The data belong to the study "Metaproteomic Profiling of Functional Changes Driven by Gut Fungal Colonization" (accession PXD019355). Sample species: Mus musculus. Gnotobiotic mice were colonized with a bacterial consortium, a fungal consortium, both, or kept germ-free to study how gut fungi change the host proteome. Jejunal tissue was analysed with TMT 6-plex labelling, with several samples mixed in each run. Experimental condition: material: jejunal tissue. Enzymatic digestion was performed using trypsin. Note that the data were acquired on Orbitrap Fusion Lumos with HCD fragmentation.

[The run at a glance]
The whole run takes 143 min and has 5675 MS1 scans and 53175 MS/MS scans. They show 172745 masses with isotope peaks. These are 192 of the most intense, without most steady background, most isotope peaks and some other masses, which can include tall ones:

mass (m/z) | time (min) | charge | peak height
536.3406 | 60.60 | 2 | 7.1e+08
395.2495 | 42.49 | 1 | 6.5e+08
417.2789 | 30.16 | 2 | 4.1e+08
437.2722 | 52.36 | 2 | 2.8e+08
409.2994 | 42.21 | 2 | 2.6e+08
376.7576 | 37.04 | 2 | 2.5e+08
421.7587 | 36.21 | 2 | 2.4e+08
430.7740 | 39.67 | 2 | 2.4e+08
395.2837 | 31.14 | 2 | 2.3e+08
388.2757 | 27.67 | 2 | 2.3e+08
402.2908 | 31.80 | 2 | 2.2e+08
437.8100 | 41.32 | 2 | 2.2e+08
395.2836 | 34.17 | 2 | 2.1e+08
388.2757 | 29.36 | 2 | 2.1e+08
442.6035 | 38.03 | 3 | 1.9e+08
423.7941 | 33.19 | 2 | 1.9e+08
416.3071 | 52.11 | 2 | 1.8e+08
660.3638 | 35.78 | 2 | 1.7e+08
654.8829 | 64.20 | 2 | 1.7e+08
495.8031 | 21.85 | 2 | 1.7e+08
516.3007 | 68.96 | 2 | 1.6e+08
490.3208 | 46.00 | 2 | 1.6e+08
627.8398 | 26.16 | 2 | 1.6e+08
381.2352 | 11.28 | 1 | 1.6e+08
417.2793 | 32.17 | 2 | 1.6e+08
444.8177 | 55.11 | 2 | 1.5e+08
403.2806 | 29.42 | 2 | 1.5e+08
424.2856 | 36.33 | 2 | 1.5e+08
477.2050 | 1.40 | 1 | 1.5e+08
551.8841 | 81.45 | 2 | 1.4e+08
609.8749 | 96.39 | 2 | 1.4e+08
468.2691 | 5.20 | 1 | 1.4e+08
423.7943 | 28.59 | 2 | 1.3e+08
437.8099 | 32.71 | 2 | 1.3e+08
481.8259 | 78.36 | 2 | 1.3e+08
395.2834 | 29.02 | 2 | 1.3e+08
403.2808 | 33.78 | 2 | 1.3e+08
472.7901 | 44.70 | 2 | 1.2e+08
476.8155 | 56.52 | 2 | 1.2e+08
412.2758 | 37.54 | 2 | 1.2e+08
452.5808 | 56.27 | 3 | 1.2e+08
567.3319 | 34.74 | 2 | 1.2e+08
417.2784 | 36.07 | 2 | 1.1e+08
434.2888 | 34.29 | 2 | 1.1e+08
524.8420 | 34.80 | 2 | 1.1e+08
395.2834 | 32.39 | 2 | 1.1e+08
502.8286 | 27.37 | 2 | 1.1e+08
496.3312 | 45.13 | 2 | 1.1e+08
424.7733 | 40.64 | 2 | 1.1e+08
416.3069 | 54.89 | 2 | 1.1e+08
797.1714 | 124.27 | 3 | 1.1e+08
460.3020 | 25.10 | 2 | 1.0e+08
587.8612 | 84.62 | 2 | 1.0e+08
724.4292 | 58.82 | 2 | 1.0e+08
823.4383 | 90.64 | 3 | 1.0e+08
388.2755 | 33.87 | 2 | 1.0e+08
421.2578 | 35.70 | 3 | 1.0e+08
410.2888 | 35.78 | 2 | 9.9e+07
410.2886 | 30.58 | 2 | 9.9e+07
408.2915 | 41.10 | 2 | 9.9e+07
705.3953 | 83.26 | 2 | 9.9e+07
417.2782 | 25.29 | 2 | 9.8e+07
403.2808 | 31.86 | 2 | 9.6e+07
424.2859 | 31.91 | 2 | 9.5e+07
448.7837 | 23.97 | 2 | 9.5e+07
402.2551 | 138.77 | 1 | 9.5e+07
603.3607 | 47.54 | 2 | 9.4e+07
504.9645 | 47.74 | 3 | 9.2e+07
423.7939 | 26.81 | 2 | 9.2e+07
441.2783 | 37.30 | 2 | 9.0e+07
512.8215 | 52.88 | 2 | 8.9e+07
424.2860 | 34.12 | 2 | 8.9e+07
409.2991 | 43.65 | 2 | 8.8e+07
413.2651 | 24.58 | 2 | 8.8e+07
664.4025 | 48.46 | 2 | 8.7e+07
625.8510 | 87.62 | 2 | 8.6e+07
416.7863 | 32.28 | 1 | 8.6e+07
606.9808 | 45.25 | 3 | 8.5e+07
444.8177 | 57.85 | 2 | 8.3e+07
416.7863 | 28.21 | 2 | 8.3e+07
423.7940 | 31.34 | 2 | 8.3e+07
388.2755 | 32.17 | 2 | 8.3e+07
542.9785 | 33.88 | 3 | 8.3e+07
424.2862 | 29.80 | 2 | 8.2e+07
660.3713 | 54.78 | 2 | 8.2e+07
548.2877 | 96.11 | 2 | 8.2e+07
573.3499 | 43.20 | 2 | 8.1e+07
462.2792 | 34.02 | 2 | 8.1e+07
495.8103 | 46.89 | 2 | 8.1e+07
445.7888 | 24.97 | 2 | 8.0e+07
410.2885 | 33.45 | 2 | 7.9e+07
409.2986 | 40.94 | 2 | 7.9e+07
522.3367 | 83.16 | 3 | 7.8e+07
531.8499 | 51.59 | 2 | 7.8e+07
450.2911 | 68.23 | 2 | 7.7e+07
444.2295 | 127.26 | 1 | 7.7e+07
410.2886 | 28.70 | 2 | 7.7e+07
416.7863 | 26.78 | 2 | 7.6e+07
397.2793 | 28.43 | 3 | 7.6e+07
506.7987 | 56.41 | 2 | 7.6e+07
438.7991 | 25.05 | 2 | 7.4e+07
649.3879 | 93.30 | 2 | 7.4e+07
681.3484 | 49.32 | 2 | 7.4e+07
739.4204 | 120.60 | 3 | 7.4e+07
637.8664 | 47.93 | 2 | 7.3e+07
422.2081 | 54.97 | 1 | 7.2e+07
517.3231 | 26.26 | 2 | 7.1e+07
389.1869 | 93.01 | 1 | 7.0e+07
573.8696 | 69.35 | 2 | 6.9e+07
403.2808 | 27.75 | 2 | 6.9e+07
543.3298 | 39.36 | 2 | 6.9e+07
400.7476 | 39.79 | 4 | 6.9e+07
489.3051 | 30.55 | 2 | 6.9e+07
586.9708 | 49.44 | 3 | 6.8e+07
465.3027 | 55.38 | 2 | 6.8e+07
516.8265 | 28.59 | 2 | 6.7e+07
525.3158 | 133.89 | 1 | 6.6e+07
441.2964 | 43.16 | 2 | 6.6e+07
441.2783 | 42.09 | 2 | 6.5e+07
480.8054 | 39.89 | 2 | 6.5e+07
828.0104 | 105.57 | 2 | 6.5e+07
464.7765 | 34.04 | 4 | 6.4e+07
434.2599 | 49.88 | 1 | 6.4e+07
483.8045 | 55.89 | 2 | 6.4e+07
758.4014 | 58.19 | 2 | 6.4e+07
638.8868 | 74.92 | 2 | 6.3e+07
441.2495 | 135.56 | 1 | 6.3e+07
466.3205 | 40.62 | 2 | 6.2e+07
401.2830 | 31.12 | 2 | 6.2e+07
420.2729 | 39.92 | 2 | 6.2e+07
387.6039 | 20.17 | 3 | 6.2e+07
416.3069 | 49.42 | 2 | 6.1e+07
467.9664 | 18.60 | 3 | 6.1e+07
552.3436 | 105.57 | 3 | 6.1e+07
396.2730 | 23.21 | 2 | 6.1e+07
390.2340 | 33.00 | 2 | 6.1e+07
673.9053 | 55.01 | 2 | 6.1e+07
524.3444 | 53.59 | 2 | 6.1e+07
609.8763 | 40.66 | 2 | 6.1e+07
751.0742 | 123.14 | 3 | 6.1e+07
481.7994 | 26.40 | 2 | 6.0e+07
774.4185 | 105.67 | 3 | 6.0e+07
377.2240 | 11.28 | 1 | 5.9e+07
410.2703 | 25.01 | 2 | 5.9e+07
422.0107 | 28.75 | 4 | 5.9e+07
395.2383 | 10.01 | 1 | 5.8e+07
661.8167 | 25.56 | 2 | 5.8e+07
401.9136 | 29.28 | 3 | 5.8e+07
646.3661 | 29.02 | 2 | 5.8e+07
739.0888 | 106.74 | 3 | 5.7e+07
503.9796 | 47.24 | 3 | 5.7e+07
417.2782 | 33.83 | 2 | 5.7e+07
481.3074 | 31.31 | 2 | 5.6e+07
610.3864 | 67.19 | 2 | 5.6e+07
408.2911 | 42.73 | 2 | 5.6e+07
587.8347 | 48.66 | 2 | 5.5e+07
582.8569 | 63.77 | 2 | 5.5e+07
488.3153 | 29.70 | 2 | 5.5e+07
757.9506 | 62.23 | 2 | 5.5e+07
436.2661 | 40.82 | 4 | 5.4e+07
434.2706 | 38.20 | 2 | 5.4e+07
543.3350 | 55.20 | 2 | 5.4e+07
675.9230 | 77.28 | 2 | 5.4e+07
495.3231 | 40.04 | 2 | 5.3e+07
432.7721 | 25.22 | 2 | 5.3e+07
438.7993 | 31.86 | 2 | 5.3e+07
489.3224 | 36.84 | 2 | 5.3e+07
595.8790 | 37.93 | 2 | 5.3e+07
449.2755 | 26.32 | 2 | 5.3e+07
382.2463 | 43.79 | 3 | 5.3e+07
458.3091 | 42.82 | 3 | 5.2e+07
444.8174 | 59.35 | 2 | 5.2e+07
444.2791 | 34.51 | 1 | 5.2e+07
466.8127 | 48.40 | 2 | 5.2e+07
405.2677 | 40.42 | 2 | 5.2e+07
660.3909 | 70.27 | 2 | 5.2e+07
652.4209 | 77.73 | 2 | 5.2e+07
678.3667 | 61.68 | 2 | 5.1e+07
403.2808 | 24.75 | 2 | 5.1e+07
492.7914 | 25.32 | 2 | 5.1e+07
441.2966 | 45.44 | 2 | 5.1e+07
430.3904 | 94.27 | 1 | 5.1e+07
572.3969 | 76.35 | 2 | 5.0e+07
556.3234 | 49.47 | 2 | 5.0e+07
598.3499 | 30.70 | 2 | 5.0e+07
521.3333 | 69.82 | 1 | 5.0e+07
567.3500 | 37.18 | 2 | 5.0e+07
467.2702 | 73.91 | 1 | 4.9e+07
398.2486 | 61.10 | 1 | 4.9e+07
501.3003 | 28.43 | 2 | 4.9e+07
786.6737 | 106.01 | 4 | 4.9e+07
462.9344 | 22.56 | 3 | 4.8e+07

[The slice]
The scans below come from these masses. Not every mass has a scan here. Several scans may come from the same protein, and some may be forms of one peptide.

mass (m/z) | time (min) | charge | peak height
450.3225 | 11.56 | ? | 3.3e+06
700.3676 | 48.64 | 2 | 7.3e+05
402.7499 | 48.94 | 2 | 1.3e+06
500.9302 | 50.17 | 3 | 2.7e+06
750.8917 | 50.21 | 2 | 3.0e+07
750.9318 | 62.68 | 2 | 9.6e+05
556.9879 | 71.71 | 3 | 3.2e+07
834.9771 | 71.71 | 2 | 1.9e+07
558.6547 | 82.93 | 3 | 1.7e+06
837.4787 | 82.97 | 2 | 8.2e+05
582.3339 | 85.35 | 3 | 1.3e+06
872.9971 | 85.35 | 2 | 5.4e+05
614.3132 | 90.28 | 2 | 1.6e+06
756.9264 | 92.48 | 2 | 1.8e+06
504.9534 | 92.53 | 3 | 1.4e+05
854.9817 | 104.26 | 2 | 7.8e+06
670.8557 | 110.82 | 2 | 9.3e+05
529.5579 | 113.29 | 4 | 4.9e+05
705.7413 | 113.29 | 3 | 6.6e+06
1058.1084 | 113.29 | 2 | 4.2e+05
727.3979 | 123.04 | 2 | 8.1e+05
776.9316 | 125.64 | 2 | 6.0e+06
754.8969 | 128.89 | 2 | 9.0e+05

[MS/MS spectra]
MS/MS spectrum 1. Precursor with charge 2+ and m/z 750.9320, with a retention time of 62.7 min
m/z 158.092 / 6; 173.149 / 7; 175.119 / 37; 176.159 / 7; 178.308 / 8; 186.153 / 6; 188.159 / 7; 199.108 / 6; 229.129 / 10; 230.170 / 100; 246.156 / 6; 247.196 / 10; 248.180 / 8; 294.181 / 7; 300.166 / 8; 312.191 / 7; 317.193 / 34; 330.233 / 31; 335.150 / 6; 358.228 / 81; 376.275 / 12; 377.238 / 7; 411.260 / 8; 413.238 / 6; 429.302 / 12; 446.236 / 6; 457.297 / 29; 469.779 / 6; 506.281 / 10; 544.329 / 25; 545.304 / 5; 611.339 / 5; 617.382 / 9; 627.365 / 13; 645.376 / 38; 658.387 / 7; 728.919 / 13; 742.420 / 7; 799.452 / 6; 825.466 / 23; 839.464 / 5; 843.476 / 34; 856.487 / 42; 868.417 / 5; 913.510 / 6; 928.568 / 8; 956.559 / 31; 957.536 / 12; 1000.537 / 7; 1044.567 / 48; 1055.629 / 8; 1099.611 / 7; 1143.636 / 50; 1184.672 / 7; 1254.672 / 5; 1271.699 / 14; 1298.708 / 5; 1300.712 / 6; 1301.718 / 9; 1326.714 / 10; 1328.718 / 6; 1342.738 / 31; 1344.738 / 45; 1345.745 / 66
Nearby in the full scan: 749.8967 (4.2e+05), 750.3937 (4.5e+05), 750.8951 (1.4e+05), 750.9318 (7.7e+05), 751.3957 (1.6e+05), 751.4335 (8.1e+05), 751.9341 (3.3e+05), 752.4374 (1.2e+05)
Candidate peptides:
1. (+229.16)-QVSTPTLVEAAR, confident
Source protein: Albumin (Alb, P07724)
Peak labels: 158.09 [y1-NH3] | 175.12 [y1] | 199.11 [internal TP] | 229.13 [y2-NH3] | 230.17 [tag ion] | 246.16 [y2] | 294.18 [internal PTL-H2O] | 300.17 [y3-NH3] | 312.19 [internal PTL] | 317.19 [y3] | 330.23 [a1] | 358.23 [b1] | 411.26 [internal PTLV] | 413.24 [internal TPTL] | 429.30 [a2] | 446.24 [y4] | 457.30 [b2] | 544.33 [b3] | 545.30 [y5] | 611.34 [internal PTLVEA] | 617.38 [a4] | 627.37 [b4-H2O] | 645.38 [b4] | 658.39 [y6] | 825.47 [b6-H2O] | 839.46 [y8-NH3] | 843.48 [b6] | 856.49 [y8] | 928.57 [a7] | 956.56 [b7] | 957.54 [y9] | 1044.57 [y10] | 1055.63 [b8] | 1143.64 [y11] | 1184.67 [b9]

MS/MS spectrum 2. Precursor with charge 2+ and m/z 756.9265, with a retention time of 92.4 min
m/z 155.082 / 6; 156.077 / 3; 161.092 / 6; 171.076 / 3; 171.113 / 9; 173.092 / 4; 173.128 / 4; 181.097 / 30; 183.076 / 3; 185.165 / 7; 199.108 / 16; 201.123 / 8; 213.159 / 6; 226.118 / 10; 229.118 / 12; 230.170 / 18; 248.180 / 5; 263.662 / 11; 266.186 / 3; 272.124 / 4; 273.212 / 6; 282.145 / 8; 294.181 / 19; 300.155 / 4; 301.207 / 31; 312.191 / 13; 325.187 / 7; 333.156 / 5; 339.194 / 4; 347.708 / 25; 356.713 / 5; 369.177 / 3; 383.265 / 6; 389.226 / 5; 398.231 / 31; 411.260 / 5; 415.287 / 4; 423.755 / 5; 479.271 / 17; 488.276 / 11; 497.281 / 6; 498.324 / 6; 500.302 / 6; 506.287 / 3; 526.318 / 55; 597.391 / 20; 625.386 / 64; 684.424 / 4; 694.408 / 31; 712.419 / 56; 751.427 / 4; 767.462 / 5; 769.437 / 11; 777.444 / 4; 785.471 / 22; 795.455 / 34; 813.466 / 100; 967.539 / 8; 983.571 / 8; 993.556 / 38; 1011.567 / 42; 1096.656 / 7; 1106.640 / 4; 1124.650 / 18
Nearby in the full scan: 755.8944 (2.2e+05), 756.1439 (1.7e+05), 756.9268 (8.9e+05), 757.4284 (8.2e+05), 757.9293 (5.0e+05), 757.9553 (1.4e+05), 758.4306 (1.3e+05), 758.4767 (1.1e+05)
Candidate peptides:
1. (+229.16)-APQVSTPTLVEAA, confident
Source protein: Albumin (Alb, P07724)
Peak labels: 161.09 [y2] | 171.11 [internal TP-CO] | 181.10 [internal TP-H2O] | 185.17 [internal LV-CO] | 199.11 [internal TP] | 201.12 [internal VE-CO] | 213.16 [internal LV] | 226.12 [internal PQ] | 229.12 [internal VE] | 230.17 [tag ion] | 272.12 [y3-H2O] | 273.21 [a1] | 282.15 [internal TPT-H2O] | 294.18 [internal PTL-H2O] | 300.16 [internal TPT] | 301.21 [b1] | 312.19 [internal PTL] | 325.19 [internal PQV] | 411.26 [internal PTLV] | 498.32 [a3] | 526.32 [b3] | 597.39 [a4] | 625.39 [b4] | 684.42 [a5] | 694.41 [b5-H2O] | 712.42 [b5] | 785.47 [a6] | 795.46 [b6-H2O] | 813.47 [b6] | 983.57 [a8] | 993.56 [b8-H2O] | 1011.57 [b8] | 1096.66 [a9] | 1106.64 [b9-H2O] | 1124.65 [b9]

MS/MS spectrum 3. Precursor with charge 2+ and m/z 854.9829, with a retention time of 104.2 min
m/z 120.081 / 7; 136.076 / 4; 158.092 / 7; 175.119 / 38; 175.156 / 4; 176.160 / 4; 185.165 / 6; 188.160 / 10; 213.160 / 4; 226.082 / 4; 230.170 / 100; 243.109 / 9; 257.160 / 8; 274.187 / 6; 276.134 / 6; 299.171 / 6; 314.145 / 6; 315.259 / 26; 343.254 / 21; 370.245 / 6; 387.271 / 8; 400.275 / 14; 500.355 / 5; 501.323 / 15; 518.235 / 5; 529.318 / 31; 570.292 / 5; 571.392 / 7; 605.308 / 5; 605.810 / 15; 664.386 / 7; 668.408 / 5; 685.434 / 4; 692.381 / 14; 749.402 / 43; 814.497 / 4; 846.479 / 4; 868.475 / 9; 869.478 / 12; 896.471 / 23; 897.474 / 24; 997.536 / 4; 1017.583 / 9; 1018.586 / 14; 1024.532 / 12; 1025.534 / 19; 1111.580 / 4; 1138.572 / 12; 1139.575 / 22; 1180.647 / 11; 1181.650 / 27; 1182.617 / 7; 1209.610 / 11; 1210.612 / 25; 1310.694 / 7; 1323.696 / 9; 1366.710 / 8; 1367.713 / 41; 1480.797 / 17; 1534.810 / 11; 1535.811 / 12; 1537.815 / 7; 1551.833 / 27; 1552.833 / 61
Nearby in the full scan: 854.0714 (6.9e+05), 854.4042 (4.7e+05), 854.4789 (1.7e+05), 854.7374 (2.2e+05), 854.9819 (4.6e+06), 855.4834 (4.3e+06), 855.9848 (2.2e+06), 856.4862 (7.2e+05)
Candidate peptides:
1. (+229.16)-LGEYGFQNAILVR, fairly confident
2. (+229.16)-LGEYGFQNALIVR, doubtful
I/L variants: identical fragment masses.
Source protein: Albumin (Alb, P07724)
Peak labels under the best match: 120.08 [immonium F] | 136.08 [immonium Y] | 158.09 [y1-NH3] | 175.12 [y1] | 230.17 [tag ion] | 257.16 [y2-NH3] | 274.19 [y2] | 299.17 [internal NAI] | 314.15 [internal QNA] | 315.26 [a1] | 343.25 [b1] | 370.25 [y3-NH3] | 387.27 [y3] | 400.28 [b2] | 500.36 [y4] | 501.32 [a3] | 529.32 [b3] | 571.39 [y5] | 664.39 [a4] | 668.41 [y6-NH3] | 685.43 [y6] | 692.38 [b4] | 749.40 [b5] | 868.48 [a6] | 896.47 [b6] | 897.47 [b6 M+1] | 1017.58 [y9] | 1024.53 [b7] | 1138.57 [b8] | 1180.65 [y10] | 1209.61 [b9] | 1366.71 [y12]

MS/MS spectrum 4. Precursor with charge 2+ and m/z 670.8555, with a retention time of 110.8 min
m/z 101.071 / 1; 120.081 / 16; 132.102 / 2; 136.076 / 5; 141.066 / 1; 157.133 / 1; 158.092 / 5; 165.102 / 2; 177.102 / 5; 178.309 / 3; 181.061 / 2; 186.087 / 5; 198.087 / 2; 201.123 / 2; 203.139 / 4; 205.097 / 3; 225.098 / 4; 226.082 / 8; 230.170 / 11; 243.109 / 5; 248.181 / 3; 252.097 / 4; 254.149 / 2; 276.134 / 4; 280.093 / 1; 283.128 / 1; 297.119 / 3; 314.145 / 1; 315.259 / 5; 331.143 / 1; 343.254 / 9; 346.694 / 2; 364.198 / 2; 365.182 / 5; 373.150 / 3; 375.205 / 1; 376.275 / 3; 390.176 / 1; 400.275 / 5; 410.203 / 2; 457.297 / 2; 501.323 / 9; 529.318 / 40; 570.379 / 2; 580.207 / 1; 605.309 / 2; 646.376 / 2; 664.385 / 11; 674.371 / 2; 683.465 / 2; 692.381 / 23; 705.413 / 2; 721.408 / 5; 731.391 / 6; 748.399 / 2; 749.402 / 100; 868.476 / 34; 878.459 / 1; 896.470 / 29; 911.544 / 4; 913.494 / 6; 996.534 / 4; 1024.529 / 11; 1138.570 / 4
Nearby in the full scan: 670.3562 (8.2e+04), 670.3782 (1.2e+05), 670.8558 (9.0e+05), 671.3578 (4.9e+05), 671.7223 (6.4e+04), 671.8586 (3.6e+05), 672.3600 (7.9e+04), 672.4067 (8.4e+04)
Candidate peptides:
1. (+229.16)-LGEYGFQNAI, tentative
2. (+229.16)-LGEYGFQNAL, tentative
I/L variants: identical fragment masses.
Source protein: Albumin (Alb, P07724)
Peak labels under the best match: 101.07 [immonium Q] | 120.08 [immonium F] | 132.10 [y1] | 136.08 [immonium Y] | 158.09 [internal NA-CO] | 177.10 [internal GF-CO] | 186.09 [internal NA] | 203.14 [y2] | 205.10 [internal GF] | 230.17 [tag ion] | 243.11 [internal QN] | 276.13 [internal FQ] | 314.15 [internal QNA] | 315.26 [a1] | 343.25 [b1] | 390.18 [internal FQN] | 400.28 [b2] | 501.32 [a3] | 529.32 [b3] | 664.39 [a4] | 674.37 [b4-H2O] | 692.38 [b4] | 721.41 [a5] | 731.39 [b5-H2O] | 749.40 [b5] | 868.48 [a6] | 878.46 [b6-H2O] | 896.47 [b6] | 996.53 [a7] | 1024.53 [b7] | 1138.57 [b8]

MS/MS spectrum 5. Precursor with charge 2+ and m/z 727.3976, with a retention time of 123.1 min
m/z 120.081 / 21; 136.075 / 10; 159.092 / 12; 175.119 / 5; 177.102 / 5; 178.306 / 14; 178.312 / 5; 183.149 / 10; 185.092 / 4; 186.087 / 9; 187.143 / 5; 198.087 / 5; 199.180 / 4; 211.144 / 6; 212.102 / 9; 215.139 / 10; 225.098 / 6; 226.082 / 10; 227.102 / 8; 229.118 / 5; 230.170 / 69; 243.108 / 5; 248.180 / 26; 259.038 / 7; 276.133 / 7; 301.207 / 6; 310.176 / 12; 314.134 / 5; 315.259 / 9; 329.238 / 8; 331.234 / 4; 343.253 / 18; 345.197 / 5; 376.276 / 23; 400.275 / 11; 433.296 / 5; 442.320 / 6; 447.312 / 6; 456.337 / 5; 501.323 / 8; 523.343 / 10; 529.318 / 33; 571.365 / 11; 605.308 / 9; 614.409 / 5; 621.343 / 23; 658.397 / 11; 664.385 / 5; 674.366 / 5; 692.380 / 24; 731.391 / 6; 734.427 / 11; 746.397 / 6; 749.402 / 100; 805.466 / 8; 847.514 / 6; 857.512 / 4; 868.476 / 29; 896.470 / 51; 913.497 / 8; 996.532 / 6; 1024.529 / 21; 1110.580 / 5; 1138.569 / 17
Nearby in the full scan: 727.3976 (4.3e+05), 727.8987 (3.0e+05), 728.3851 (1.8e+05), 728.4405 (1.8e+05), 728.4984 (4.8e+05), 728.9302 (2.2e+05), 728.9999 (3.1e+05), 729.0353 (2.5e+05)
Candidate peptides:
1. (+229.16)-LGEYGFQNAIL, tentative
2. (+229.16)-LGEYGFQNALI, tentative
I/L variants: identical fragment masses.
Source protein: Albumin (Alb, P07724)
Peak labels under the best match: 120.08 [immonium F] | 136.08 [immonium Y] | 186.09 [internal NA] | 230.17 [tag ion] | 243.11 [internal QN] | 276.13 [internal FQ] | 315.26 [a1] | 343.25 [b1] | 400.28 [b2] | 501.32 [a3] | 529.32 [b3] | 664.39 [a4] | 674.37 [b4-H2O] | 692.38 [b4] | 731.39 [b5-H2O] | 749.40 [b5] | 868.48 [a6] | 896.47 [b6] | 996.53 [a7] | 1024.53 [b7] | 1110.58 [a8] | 1138.57 [b8]

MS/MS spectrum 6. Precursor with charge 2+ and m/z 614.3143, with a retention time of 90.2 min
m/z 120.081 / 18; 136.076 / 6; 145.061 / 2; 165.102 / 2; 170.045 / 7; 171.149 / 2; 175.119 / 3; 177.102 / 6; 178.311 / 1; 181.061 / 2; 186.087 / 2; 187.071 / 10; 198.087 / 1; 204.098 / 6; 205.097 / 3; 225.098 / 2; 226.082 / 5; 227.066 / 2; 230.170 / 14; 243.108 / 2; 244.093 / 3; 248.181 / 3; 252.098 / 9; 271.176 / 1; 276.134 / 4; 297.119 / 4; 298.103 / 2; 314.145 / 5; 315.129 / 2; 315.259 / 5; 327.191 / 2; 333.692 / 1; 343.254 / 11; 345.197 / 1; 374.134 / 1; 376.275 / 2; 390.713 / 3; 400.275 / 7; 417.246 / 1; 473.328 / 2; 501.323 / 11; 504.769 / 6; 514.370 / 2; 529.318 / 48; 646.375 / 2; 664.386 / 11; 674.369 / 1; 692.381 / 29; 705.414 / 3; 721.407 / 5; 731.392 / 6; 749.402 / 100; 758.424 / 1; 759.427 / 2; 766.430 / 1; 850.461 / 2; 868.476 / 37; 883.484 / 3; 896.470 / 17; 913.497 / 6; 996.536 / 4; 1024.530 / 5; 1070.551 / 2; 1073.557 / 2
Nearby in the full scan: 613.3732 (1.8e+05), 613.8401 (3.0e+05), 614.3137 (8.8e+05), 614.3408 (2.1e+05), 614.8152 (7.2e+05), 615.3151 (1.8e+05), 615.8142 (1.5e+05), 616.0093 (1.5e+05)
Relative to scan 3, the neutral mass is about 481.34 Da lighter. Shared peaks include that scan's b1, b2, b3, b4, b5, b6 and b7. Moved by the same mass: scan 3's y6 to 204.10 (y2 here).
Candidate peptides:
1. (+229.16)-LGEYGFQNA, confident
Source protein: Albumin (Alb, P07724)
Peak labels: 120.08 [immonium F] | 136.08 [immonium Y] | 177.10 [internal GF-CO] | 186.09 [y2-H2O] | 187.07 [y2-NH3] | 204.10 [y2] | 205.10 [internal GF] | 230.17 [tag ion] | 243.11 [internal QN] | 276.13 [internal FQ] | 314.15 [y3-H2O] | 315.13 [y3-NH3] | 315.26 [a1] | 343.25 [b1] | 400.28 [b2] | 501.32 [a3] | 529.32 [b3] | 664.39 [a4] | 674.37 [b4-H2O] | 692.38 [b4] | 721.41 [a5] | 731.39 [b5-H2O] | 749.40 [b5] | 868.48 [a6] | 896.47 [b6] | 996.54 [a7] | 1024.53 [b7]

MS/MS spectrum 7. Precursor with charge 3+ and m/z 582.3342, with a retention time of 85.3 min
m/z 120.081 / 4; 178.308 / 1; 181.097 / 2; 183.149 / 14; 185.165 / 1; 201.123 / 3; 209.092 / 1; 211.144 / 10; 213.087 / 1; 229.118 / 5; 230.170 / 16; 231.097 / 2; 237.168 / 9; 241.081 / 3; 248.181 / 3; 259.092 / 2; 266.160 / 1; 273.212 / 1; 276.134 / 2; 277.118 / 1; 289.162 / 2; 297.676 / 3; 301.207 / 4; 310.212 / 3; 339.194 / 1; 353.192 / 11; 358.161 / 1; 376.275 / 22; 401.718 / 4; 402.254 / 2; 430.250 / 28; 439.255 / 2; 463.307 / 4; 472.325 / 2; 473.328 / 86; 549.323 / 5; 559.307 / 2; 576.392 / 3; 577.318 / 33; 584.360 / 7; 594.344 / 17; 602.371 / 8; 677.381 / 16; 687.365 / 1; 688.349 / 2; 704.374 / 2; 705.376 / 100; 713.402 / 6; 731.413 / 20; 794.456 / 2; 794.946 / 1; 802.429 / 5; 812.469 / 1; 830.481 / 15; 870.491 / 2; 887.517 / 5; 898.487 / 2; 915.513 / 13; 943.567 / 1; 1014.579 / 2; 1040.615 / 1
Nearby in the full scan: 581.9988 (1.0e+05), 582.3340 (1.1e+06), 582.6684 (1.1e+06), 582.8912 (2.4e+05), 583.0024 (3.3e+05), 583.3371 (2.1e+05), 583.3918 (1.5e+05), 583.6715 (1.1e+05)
Candidate peptides:
1. (+229.16)-AEFQPLVEEPK(+229.16), confident
Source protein: Albumin (Alb, P07724)
Peak labels: 120.08 [immonium F] | 183.15 [internal PL-CO] | 201.12 [internal VE-CO] | 211.14 [internal PL] | 229.12 [internal VE] | 230.17 [tag ion] | 231.10 [internal EE-CO] | 237.17 [y2^2] | 241.08 [internal EE-H2O] | 259.09 [internal EE] | 273.21 [a1] | 276.13 [internal FQ] | 277.12 [internal EF] | 301.21 [b1] | 310.21 [internal PLV] | 358.16 [internal VEE] | 376.28 [y1] | 402.25 [a2] | 430.25 [b2] | 439.26 [y9^3] | 473.33 [y2] | 549.32 [a3] | 559.31 [b3-H2O] | 577.32 [b3] | 584.36 [y3-H2O] | 602.37 [y3] | 677.38 [a4] | 687.37 [b4-H2O] | 688.35 [b4-NH3] | 705.38 [b4] | 713.40 [y4-H2O] | 731.41 [y4] | 802.43 [b5] | 812.47 [y5-H2O] | 830.48 [y5] | 887.52 [a6] | 898.49 [b6-NH3] | 915.51 [b6] | 943.57 [y6] | 1014.58 [b7] | 1040.62 [y7]

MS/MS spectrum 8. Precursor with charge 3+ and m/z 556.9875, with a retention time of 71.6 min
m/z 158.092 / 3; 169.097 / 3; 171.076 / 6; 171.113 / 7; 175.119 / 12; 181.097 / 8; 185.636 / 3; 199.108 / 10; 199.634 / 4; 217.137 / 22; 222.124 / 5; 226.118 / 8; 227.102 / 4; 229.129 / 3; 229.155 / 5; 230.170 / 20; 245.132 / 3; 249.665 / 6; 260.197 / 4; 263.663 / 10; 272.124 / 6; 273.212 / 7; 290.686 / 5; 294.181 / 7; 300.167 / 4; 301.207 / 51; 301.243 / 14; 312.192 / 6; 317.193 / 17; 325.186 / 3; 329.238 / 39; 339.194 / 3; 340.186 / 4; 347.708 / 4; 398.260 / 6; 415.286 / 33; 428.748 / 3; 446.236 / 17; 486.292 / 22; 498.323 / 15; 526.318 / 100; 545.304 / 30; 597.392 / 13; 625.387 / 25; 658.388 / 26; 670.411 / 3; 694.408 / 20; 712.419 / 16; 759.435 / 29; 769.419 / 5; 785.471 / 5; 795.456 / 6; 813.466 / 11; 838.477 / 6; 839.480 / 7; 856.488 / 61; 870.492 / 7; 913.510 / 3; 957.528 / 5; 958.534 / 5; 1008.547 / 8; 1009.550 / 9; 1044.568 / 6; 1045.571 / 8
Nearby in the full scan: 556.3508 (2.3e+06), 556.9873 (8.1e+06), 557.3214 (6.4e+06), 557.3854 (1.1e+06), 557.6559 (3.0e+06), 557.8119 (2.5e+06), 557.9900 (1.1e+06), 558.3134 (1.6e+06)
Against scan 2, the neutral mass is about 156.10 Da heavier. Recurring here: that scan's b1, b3, b4, b5 and b6. Shifted by that mass: that scan's y2 to 317.19 (y3 here).
Candidate peptides:
1. (+229.16)-APQVSTPTLVEAAR, confident
Source protein: Albumin (Alb, P07724)
Peak labels: 158.09 [y1-NH3] | 171.11 [internal TP-CO] | 175.12 [y1] | 181.10 [internal TP-H2O] | 199.11 [internal TP] | 226.12 [internal PQ] | 229.13 [y2-NH3] | 230.17 [tag ion] | 272.12 [internal EAA] | 273.21 [a1] | 294.18 [internal PTL-H2O] | 300.17 [y3-NH3] | 301.21 [b1] | 312.19 [internal PTL] | 317.19 [y3] | 325.19 [internal PQV] | 398.26 [b2] | 428.75 [y8^2] | 446.24 [y4] | 498.32 [a3] | 526.32 [b3] | 545.30 [y5] | 597.39 [a4] | 625.39 [b4] | 658.39 [y6] | 694.41 [b5-H2O] | 712.42 [b5] | 759.44 [y7] | 785.47 [a6] | 795.46 [b6-H2O] | 813.47 [b6] | 838.48 [y8-H2O] | 839.48 [y8-H2O M+1] | 856.49 [y8] | 957.53 [y9] | 958.53 [y9 M+1] | 1044.57 [y10] | 1045.57 [y10 M+1]

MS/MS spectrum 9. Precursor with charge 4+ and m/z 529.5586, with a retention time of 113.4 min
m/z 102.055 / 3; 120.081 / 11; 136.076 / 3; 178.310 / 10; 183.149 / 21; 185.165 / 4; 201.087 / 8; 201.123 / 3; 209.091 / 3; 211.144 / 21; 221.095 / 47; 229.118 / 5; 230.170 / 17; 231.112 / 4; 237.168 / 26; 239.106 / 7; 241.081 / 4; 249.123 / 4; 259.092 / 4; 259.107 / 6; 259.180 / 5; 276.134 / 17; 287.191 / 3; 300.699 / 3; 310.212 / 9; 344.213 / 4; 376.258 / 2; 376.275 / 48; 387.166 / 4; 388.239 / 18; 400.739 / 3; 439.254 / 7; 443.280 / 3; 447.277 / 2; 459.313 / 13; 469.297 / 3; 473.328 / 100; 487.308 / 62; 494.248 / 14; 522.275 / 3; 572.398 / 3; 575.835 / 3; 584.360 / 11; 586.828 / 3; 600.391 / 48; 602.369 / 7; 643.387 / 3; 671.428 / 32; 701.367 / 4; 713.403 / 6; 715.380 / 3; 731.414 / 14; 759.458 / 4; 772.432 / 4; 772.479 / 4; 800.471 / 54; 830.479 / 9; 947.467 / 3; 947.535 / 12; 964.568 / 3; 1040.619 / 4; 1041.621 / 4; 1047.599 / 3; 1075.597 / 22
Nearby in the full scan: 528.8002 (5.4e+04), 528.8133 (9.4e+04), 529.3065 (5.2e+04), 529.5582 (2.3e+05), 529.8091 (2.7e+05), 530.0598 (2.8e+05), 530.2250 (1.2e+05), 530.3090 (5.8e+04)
Relative to scan 7, this peptide measures about 370.22 Da heavier. Shared peaks include scan 7's y1, y2, y2^2, y3, y4, y5 and y7. Shifted by that mass: that scan's b1 to 671.43 (b5 here), b2 to 800.47 (b6 here), b3 to 947.54 (b7 here), b4 to 1075.60 (b8 here).
Candidate peptides:
1. (+229.16)-GTVLAEFQPLVEEPK(+229.16), confident
Source protein: Albumin (Alb, P07724)
Peak labels: 102.06 [immonium E] | 120.08 [immonium F] | 183.15 [internal PL-CO] | 201.09 [internal AE] | 201.12 [internal TV] | 211.14 [internal PL] | 229.12 [internal VE] | 230.17 [tag ion] | 237.17 [y2^2] | 241.08 [internal EE-H2O] | 259.09 [internal EE] | 276.13 [internal FQ] | 287.19 [b1] | 310.21 [internal PLV] | 376.28 [y1] | 388.24 [b2] | 439.25 [internal PLVE] | 459.31 [a3] | 469.30 [b3-H2O] | 473.33 [y2] | 487.31 [b3] | 572.40 [a4] | 575.84 [y8-H2O^2] | 584.36 [y3-H2O] | 600.39 [b4] | 602.37 [y3] | 671.43 [b5] | 713.40 [y4-H2O] | 731.41 [y4] | 772.48 [a6] | 800.47 [b6] | 830.48 [y5] | 947.54 [b7] | 1040.62 [y7] | 1041.62 [y7 M+1] | 1047.60 [a8] | 1075.60 [b8]

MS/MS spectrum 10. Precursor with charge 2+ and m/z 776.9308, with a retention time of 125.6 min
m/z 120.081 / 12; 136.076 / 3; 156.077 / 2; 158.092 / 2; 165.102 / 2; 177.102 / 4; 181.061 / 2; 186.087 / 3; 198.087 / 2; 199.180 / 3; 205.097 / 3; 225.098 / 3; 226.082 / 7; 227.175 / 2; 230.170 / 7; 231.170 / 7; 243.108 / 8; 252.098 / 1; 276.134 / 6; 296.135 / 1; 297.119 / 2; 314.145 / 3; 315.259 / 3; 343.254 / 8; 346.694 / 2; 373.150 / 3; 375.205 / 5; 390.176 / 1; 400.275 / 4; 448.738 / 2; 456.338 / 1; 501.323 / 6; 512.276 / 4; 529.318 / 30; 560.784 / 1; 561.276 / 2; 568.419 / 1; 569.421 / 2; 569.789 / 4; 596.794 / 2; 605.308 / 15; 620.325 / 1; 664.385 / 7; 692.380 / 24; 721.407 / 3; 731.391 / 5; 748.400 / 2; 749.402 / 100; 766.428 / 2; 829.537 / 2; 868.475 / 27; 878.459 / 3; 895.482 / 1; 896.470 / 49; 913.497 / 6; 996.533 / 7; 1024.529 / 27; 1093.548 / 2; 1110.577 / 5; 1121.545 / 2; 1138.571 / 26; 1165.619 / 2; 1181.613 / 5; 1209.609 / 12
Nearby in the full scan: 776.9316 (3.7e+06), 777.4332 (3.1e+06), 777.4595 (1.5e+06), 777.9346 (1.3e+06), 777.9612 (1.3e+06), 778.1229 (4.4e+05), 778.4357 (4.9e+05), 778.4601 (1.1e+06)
Candidate peptides:
1. (+229.16)-LGEYGFQNAILV, tentative
2. (+229.16)-LGEYGFQNALIV, tentative
I/L variants: identical fragment masses.
Source protein: Albumin (Alb, P07724)
Peak labels under the best match: 120.08 [immonium F] | 136.08 [immonium Y] | 158.09 [internal NA-CO] | 177.10 [internal GF-CO] | 186.09 [internal NA] | 199.18 [internal IL-CO] | 205.10 [internal GF] | 227.18 [internal IL] | 230.17 [tag ion] | 231.17 [y2] | 243.11 [internal QN] | 276.13 [internal FQ] | 314.15 [internal QNA] | 315.26 [a1] | 343.25 [b1] | 390.18 [internal FQN] | 400.28 [b2] | 501.32 [a3] | 529.32 [b3] | 664.39 [a4] | 692.38 [b4] | 721.41 [a5] | 731.39 [b5-H2O] | 749.40 [b5] | 868.48 [a6] | 878.46 [b6-H2O] | 896.47 [b6] | 996.53 [a7] | 1024.53 [b7] | 1110.58 [a8] | 1121.55 [b8-NH3] | 1138.57 [b8] | 1181.61 [a9] | 1209.61 [b9]

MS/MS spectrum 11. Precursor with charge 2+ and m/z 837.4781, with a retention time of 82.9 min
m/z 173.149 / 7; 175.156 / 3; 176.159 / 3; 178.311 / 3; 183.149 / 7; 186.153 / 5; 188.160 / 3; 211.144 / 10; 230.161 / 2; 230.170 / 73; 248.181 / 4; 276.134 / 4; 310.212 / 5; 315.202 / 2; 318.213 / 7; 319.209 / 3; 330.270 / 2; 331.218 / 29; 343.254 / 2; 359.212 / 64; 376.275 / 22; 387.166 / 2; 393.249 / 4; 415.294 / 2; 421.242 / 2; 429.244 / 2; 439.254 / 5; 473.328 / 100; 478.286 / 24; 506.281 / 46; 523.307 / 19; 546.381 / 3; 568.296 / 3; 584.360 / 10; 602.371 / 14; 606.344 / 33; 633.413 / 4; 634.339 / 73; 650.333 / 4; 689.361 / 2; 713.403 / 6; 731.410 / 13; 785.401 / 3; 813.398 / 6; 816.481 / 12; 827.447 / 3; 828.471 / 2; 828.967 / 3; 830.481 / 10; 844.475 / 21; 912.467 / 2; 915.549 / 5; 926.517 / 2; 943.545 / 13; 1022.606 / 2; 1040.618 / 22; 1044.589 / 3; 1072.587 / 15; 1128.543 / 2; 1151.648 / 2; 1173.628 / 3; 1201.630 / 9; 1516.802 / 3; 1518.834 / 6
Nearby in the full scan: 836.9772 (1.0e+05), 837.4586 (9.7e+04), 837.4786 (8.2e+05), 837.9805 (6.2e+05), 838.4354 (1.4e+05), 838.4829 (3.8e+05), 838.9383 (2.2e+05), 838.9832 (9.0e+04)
Compared with scan 7, this peptide measures about 71.04 Da lighter. Shared peaks include scan 7's y1, y2, y3, y4, y5 and y7. Moved by the same mass: that scan's b2 to 359.21 (b1 here), b3 to 506.28 (b2 here), b4 to 634.34 (b3 here), b6 to 844.48 (b5 here), b7 to 943.55 (b6 here).
Candidate peptides:
1. (+229.16)-EFQPLVEEPK(+229.16), confident
Source protein: Albumin (Alb, P07724)
Peak labels: 183.15 [internal PL-CO] | 211.14 [internal PL] | 230.17 [tag ion] | 276.13 [internal FQ] | 310.21 [internal PLV] | 331.22 [a1] | 359.21 [b1] | 376.28 [y1] | 439.25 [internal PLVE] | 473.33 [y2] | 478.29 [a2] | 506.28 [b2] | 568.30 [internal PLVEE] | 584.36 [y3-H2O] | 602.37 [y3] | 606.34 [a3] | 634.34 [b3] | 713.40 [y4-H2O] | 731.41 [y4] | 816.48 [a5] | 827.45 [b5-NH3] | 828.47 [p-H2O^2] | 828.97 [p-NH3^2] | 830.48 [y5] | 844.48 [b5] | 915.55 [a6] | 926.52 [b6-NH3] | 943.55 [b6] | 1022.61 [y7-H2O] | 1040.62 [y7] | 1044.59 [a7] | 1072.59 [b7] | 1151.65 [y8-NH3] | 1173.63 [a8] | 1201.63 [b8]

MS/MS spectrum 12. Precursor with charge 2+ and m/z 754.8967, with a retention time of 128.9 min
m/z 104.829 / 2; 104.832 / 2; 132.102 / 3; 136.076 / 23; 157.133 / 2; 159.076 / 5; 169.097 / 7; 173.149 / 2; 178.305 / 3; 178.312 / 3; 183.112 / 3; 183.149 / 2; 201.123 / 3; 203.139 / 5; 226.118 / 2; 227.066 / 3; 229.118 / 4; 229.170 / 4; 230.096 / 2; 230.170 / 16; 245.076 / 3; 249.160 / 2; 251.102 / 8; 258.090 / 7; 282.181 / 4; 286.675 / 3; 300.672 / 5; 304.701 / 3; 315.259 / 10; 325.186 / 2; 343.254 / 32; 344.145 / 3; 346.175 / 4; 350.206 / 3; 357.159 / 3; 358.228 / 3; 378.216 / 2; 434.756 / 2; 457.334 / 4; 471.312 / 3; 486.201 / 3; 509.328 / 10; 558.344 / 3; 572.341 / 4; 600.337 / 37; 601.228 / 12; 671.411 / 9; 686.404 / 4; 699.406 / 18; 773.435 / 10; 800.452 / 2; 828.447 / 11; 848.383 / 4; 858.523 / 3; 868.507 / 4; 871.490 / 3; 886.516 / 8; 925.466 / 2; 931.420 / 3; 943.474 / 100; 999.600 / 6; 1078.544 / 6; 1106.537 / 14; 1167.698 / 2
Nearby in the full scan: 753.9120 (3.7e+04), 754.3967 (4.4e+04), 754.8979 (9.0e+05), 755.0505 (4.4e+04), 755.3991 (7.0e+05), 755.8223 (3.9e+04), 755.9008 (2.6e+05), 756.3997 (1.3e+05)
Candidate peptides:
1. (+229.16)-LPC(+57.02)VEDYLSAI, confident
Source protein: Albumin (Alb, P07724)
Peak labels: 132.10 [y1] | 136.08 [immonium Y] | 159.08 [internal SA] | 183.11 [internal LS-H2O] | 201.12 [internal LS] | 203.14 [y2] | 227.07 [internal ED-H2O] | 229.12 [internal VE] | 230.10 [internal PC(+57.02)-CO] | 230.17 [tag ion] | 245.08 [internal ED] | 258.09 [internal PC(+57.02)] | 315.26 [a1] | 343.25 [b1] | 344.15 [internal VED] | 357.16 [internal PC(+57.02)V] | 486.20 [internal PC(+57.02)VE] | 572.34 [a3] | 600.34 [b3] | 601.23 [internal PC(+57.02)VED] | 671.41 [a4] | 699.41 [b4] | 800.45 [a5] | 828.45 [b5] | 925.47 [b6-H2O] | 943.47 [b6] | 1078.54 [a7] | 1106.54 [b7]

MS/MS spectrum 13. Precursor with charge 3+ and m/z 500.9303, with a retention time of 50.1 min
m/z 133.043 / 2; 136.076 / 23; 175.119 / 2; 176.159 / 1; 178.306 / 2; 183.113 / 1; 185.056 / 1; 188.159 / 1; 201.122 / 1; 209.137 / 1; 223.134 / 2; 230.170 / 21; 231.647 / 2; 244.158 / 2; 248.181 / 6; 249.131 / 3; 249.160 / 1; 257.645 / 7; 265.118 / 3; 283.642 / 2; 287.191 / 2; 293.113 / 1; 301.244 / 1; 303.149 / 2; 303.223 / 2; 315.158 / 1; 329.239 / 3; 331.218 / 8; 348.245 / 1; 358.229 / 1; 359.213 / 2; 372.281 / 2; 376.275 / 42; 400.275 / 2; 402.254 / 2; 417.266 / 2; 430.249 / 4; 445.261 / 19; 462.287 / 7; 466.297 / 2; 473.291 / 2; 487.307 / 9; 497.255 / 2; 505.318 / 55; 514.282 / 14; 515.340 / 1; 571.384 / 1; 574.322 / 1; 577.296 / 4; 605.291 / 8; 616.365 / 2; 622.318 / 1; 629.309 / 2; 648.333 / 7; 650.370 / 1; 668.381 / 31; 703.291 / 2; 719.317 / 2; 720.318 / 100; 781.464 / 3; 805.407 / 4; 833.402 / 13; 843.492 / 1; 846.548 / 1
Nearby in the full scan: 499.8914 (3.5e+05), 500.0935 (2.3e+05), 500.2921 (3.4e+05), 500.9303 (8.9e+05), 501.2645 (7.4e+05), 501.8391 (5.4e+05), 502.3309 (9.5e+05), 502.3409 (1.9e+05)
Candidate peptides:
1. (+229.16)-TNC(+57.02)DLYEK(+229.16), confident
Source protein: Albumin (Alb, P07724)
Peak labels: 133.04 [immonium C(cam)] | 136.08 [immonium Y] | 230.17 [tag ion] | 244.16 [y2-H2O^2] | 265.12 [internal YE-CO] | 293.11 [internal YE] | 303.22 [a1] | 331.22 [b1] | 376.28 [y1] | 417.27 [a2] | 445.26 [b2] | 487.31 [y2-H2O] | 505.32 [y2] | 577.30 [a3] | 605.29 [b3] | 650.37 [y3-H2O] | 668.38 [y3] | 703.29 [b4-NH3] | 720.32 [b4] | 781.46 [y4] | 805.41 [a5] | 833.40 [b5]

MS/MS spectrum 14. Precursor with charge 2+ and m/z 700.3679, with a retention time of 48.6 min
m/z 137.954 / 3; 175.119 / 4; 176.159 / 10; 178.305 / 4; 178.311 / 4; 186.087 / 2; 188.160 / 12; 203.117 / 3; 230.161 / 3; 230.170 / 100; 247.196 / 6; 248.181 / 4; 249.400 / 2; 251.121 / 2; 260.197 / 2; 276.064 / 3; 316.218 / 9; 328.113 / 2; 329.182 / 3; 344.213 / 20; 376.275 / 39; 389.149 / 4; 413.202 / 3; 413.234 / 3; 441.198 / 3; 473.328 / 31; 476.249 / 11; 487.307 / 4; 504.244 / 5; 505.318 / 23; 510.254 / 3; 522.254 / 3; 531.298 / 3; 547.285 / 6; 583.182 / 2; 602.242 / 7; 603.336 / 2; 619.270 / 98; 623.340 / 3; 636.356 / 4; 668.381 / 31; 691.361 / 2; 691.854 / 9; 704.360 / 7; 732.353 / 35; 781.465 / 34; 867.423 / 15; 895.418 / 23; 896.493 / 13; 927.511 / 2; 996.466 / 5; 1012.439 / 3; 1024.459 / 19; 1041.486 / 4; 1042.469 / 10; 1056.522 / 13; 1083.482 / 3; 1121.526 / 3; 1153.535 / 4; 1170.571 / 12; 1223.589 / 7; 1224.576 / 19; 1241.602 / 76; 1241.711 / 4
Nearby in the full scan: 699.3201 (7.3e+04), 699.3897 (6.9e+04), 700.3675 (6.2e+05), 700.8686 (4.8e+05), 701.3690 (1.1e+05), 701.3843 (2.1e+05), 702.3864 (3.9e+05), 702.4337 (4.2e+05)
Compared with scan 13, the neutral mass is about 101.05 Da lighter. Shared peaks include scan 13's y1, y2, y3 and y4. Shifted by that mass: that scan's b2 to 344.21 (b1 here), b3 to 504.24 (b2 here), b4 to 619.27 (b3 here), b5 to 732.35 (b4 here).
Candidate peptides:
1. (+229.16)-NC(+57.02)DLYEK(+229.16), confident
Source protein: Albumin (Alb, P07724)
Peak labels: 230.17 [tag ion] | 276.06 [internal C(+57.02)D] | 316.22 [a1] | 344.21 [b1] | 376.28 [y1] | 389.15 [internal C(+57.02)DL] | 476.25 [a2] | 487.31 [y2-H2O] | 504.24 [b2] | 505.32 [y2] | 602.24 [b3-NH3] | 619.27 [b3] | 668.38 [y3] | 691.36 [p-H2O^2] | 691.85 [p-NH3^2] | 704.36 [a4] | 732.35 [b4] | 781.47 [y4] | 867.42 [a5] | 895.42 [b5] | 896.49 [y5] | 996.47 [a6] | 1024.46 [b6] | 1056.52 [y6]

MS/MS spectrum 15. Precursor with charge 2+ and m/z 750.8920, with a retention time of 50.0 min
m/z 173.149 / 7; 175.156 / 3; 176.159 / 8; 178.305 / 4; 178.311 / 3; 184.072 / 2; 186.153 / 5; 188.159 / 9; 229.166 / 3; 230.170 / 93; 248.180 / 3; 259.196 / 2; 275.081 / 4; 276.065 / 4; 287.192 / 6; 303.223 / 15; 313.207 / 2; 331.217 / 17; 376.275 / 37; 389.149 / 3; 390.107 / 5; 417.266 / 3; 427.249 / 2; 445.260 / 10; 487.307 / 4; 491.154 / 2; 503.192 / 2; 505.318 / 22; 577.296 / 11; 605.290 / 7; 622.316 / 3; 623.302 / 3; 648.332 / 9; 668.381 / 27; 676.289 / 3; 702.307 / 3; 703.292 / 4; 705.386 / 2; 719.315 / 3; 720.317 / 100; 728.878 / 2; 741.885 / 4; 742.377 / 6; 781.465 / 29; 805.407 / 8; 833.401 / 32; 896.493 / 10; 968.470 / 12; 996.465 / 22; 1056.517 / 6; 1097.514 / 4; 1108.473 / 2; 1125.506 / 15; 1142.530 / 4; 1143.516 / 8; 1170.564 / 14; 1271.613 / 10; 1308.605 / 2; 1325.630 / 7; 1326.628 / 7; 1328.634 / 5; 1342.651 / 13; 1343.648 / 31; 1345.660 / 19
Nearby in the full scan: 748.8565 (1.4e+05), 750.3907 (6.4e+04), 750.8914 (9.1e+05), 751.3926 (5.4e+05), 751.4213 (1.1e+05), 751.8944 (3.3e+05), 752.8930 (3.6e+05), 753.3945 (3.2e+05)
The same neutral mass as scan 13, at another charge and at about the same time. Recurring here: scan 13's b2, b3, b4, b5, y1, y2, y3 and y4.
Candidate peptides:
1. (+229.16)-TNC(+57.02)DLYEK(+229.16), confident
Source protein: Albumin (Alb, P07724)
Peak labels: 230.17 [tag ion] | 275.08 [internal NC(+57.02)] | 276.07 [internal C(+57.02)D] | 303.22 [a1] | 331.22 [b1] | 376.28 [y1] | 389.15 [internal C(+57.02)DL] | 390.11 [internal NC(+57.02)D] | 417.27 [a2] | 427.25 [b2-H2O] | 445.26 [b2] | 487.31 [y2-H2O] | 503.19 [internal NC(+57.02)DL] | 505.32 [y2] | 577.30 [a3] | 605.29 [b3] | 668.38 [y3] | 702.31 [b4-H2O] | 703.29 [b4-NH3] | 720.32 [b4] | 741.89 [p-H2O^2] | 742.38 [p-NH3^2] | 781.47 [y4] | 805.41 [a5] | 833.40 [b5] | 896.49 [y5] | 968.47 [a6] | 996.47 [b6] | 1056.52 [y6] | 1097.51 [a7] | 1108.47 [b7-NH3] | 1125.51 [b7] | 1170.56 [y7]

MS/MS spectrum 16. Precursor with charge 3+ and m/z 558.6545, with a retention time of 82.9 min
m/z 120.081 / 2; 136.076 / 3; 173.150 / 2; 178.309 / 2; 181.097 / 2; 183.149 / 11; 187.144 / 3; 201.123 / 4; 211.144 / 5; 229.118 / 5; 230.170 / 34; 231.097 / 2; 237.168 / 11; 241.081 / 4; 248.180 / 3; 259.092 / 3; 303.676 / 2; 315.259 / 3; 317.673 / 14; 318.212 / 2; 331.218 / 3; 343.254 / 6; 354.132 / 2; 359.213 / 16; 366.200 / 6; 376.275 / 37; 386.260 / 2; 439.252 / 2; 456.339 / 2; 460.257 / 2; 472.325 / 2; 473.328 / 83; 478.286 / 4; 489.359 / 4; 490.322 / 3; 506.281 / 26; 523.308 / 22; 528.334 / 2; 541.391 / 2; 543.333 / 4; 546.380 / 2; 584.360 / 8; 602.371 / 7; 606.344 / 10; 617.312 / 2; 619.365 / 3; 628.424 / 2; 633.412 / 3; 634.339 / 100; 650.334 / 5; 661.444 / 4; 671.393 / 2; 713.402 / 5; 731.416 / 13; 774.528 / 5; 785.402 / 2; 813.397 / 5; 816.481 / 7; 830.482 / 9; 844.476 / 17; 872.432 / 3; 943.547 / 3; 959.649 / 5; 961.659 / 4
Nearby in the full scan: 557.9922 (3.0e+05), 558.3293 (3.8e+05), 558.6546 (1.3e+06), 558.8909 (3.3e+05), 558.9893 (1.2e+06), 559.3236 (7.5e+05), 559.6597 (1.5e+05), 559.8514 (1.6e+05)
Same neutral mass as scan 11, in a different charge state and at about the same time. Shared peaks include scan 11's b3, b5, b6, y1, y2, y3, y4 and y5.
Candidate peptides:
1. (+229.16)-EFQPLVEEPK(+229.16), confident
Source protein: Albumin (Alb, P07724)
Peak labels: 120.08 [immonium F] | 183.15 [internal PL-CO] | 201.12 [internal VE-CO] | 211.14 [internal PL] | 229.12 [internal VE] | 230.17 [tag ion] | 231.10 [internal EE-CO] | 237.17 [y2^2] | 241.08 [internal EE-H2O] | 259.09 [internal EE] | 331.22 [a1] | 359.21 [b1] | 376.28 [y1] | 439.25 [y9^3] | 473.33 [y2] | 478.29 [a2] | 506.28 [b2] | 584.36 [y3-H2O] | 602.37 [y3] | 606.34 [a3] | 617.31 [b3-NH3] | 634.34 [b3] | 713.40 [y4-H2O] | 731.42 [y4] | 816.48 [a5] | 830.48 [y5] | 844.48 [b5] | 943.55 [b6]

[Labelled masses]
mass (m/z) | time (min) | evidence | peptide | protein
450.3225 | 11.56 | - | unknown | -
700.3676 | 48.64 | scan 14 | (+229.16)-NC(+57.02)DLYEK(+229.16) | Alb
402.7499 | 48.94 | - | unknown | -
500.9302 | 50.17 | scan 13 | (+229.16)-TNC(+57.02)DLYEK(+229.16) | Alb
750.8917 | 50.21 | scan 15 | (+229.16)-TNC(+57.02)DLYEK(+229.16) | Alb
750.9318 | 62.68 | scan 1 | (+229.16)-QVSTPTLVEAAR | Alb
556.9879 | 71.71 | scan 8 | (+229.16)-APQVSTPTLVEAAR | Alb
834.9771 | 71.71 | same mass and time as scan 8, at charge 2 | (+229.16)-APQVSTPTLVEAAR | Alb
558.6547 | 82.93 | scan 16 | (+229.16)-EFQPLVEEPK(+229.16) | Alb
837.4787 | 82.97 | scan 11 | (+229.16)-EFQPLVEEPK(+229.16) | Alb
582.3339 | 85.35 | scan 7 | (+229.16)-AEFQPLVEEPK(+229.16) | Alb
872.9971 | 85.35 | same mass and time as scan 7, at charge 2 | (+229.16)-AEFQPLVEEPK(+229.16) | Alb
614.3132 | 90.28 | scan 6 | (+229.16)-LGEYGFQNA | Alb
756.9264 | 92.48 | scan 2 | (+229.16)-APQVSTPTLVEAA | Alb
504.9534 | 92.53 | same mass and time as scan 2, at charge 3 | (+229.16)-APQVSTPTLVEAA | Alb
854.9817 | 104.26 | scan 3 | (+229.16)-LGEYGFQNAILVR | Alb
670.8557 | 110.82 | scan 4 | (+229.16)-LGEYGFQNAI (I or L uncertain) | Alb
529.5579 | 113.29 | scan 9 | (+229.16)-GTVLAEFQPLVEEPK(+229.16) | Alb
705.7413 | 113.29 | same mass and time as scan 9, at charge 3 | (+229.16)-GTVLAEFQPLVEEPK(+229.16) | Alb
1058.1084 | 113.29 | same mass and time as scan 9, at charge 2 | (+229.16)-GTVLAEFQPLVEEPK(+229.16) | Alb
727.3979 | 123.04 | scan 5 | (+229.16)-LGEYGFQNAIL (I or L uncertain) | Alb
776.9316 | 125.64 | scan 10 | (+229.16)-LGEYGFQNAILV (I or L uncertain) | Alb
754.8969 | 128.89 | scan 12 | (+229.16)-LPC(+57.02)VEDYLSAI | Alb

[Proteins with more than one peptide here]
- Scans 1, 2, 3, 4, 5, 6, 7, 8, 9, 10, 11, 12, 13, 14, 15 and 16: 14 peptides of Albumin (Alb, P07724). These scans cover residues 395-409, 414-434, 439-452 and 470-480 of its 608 residues.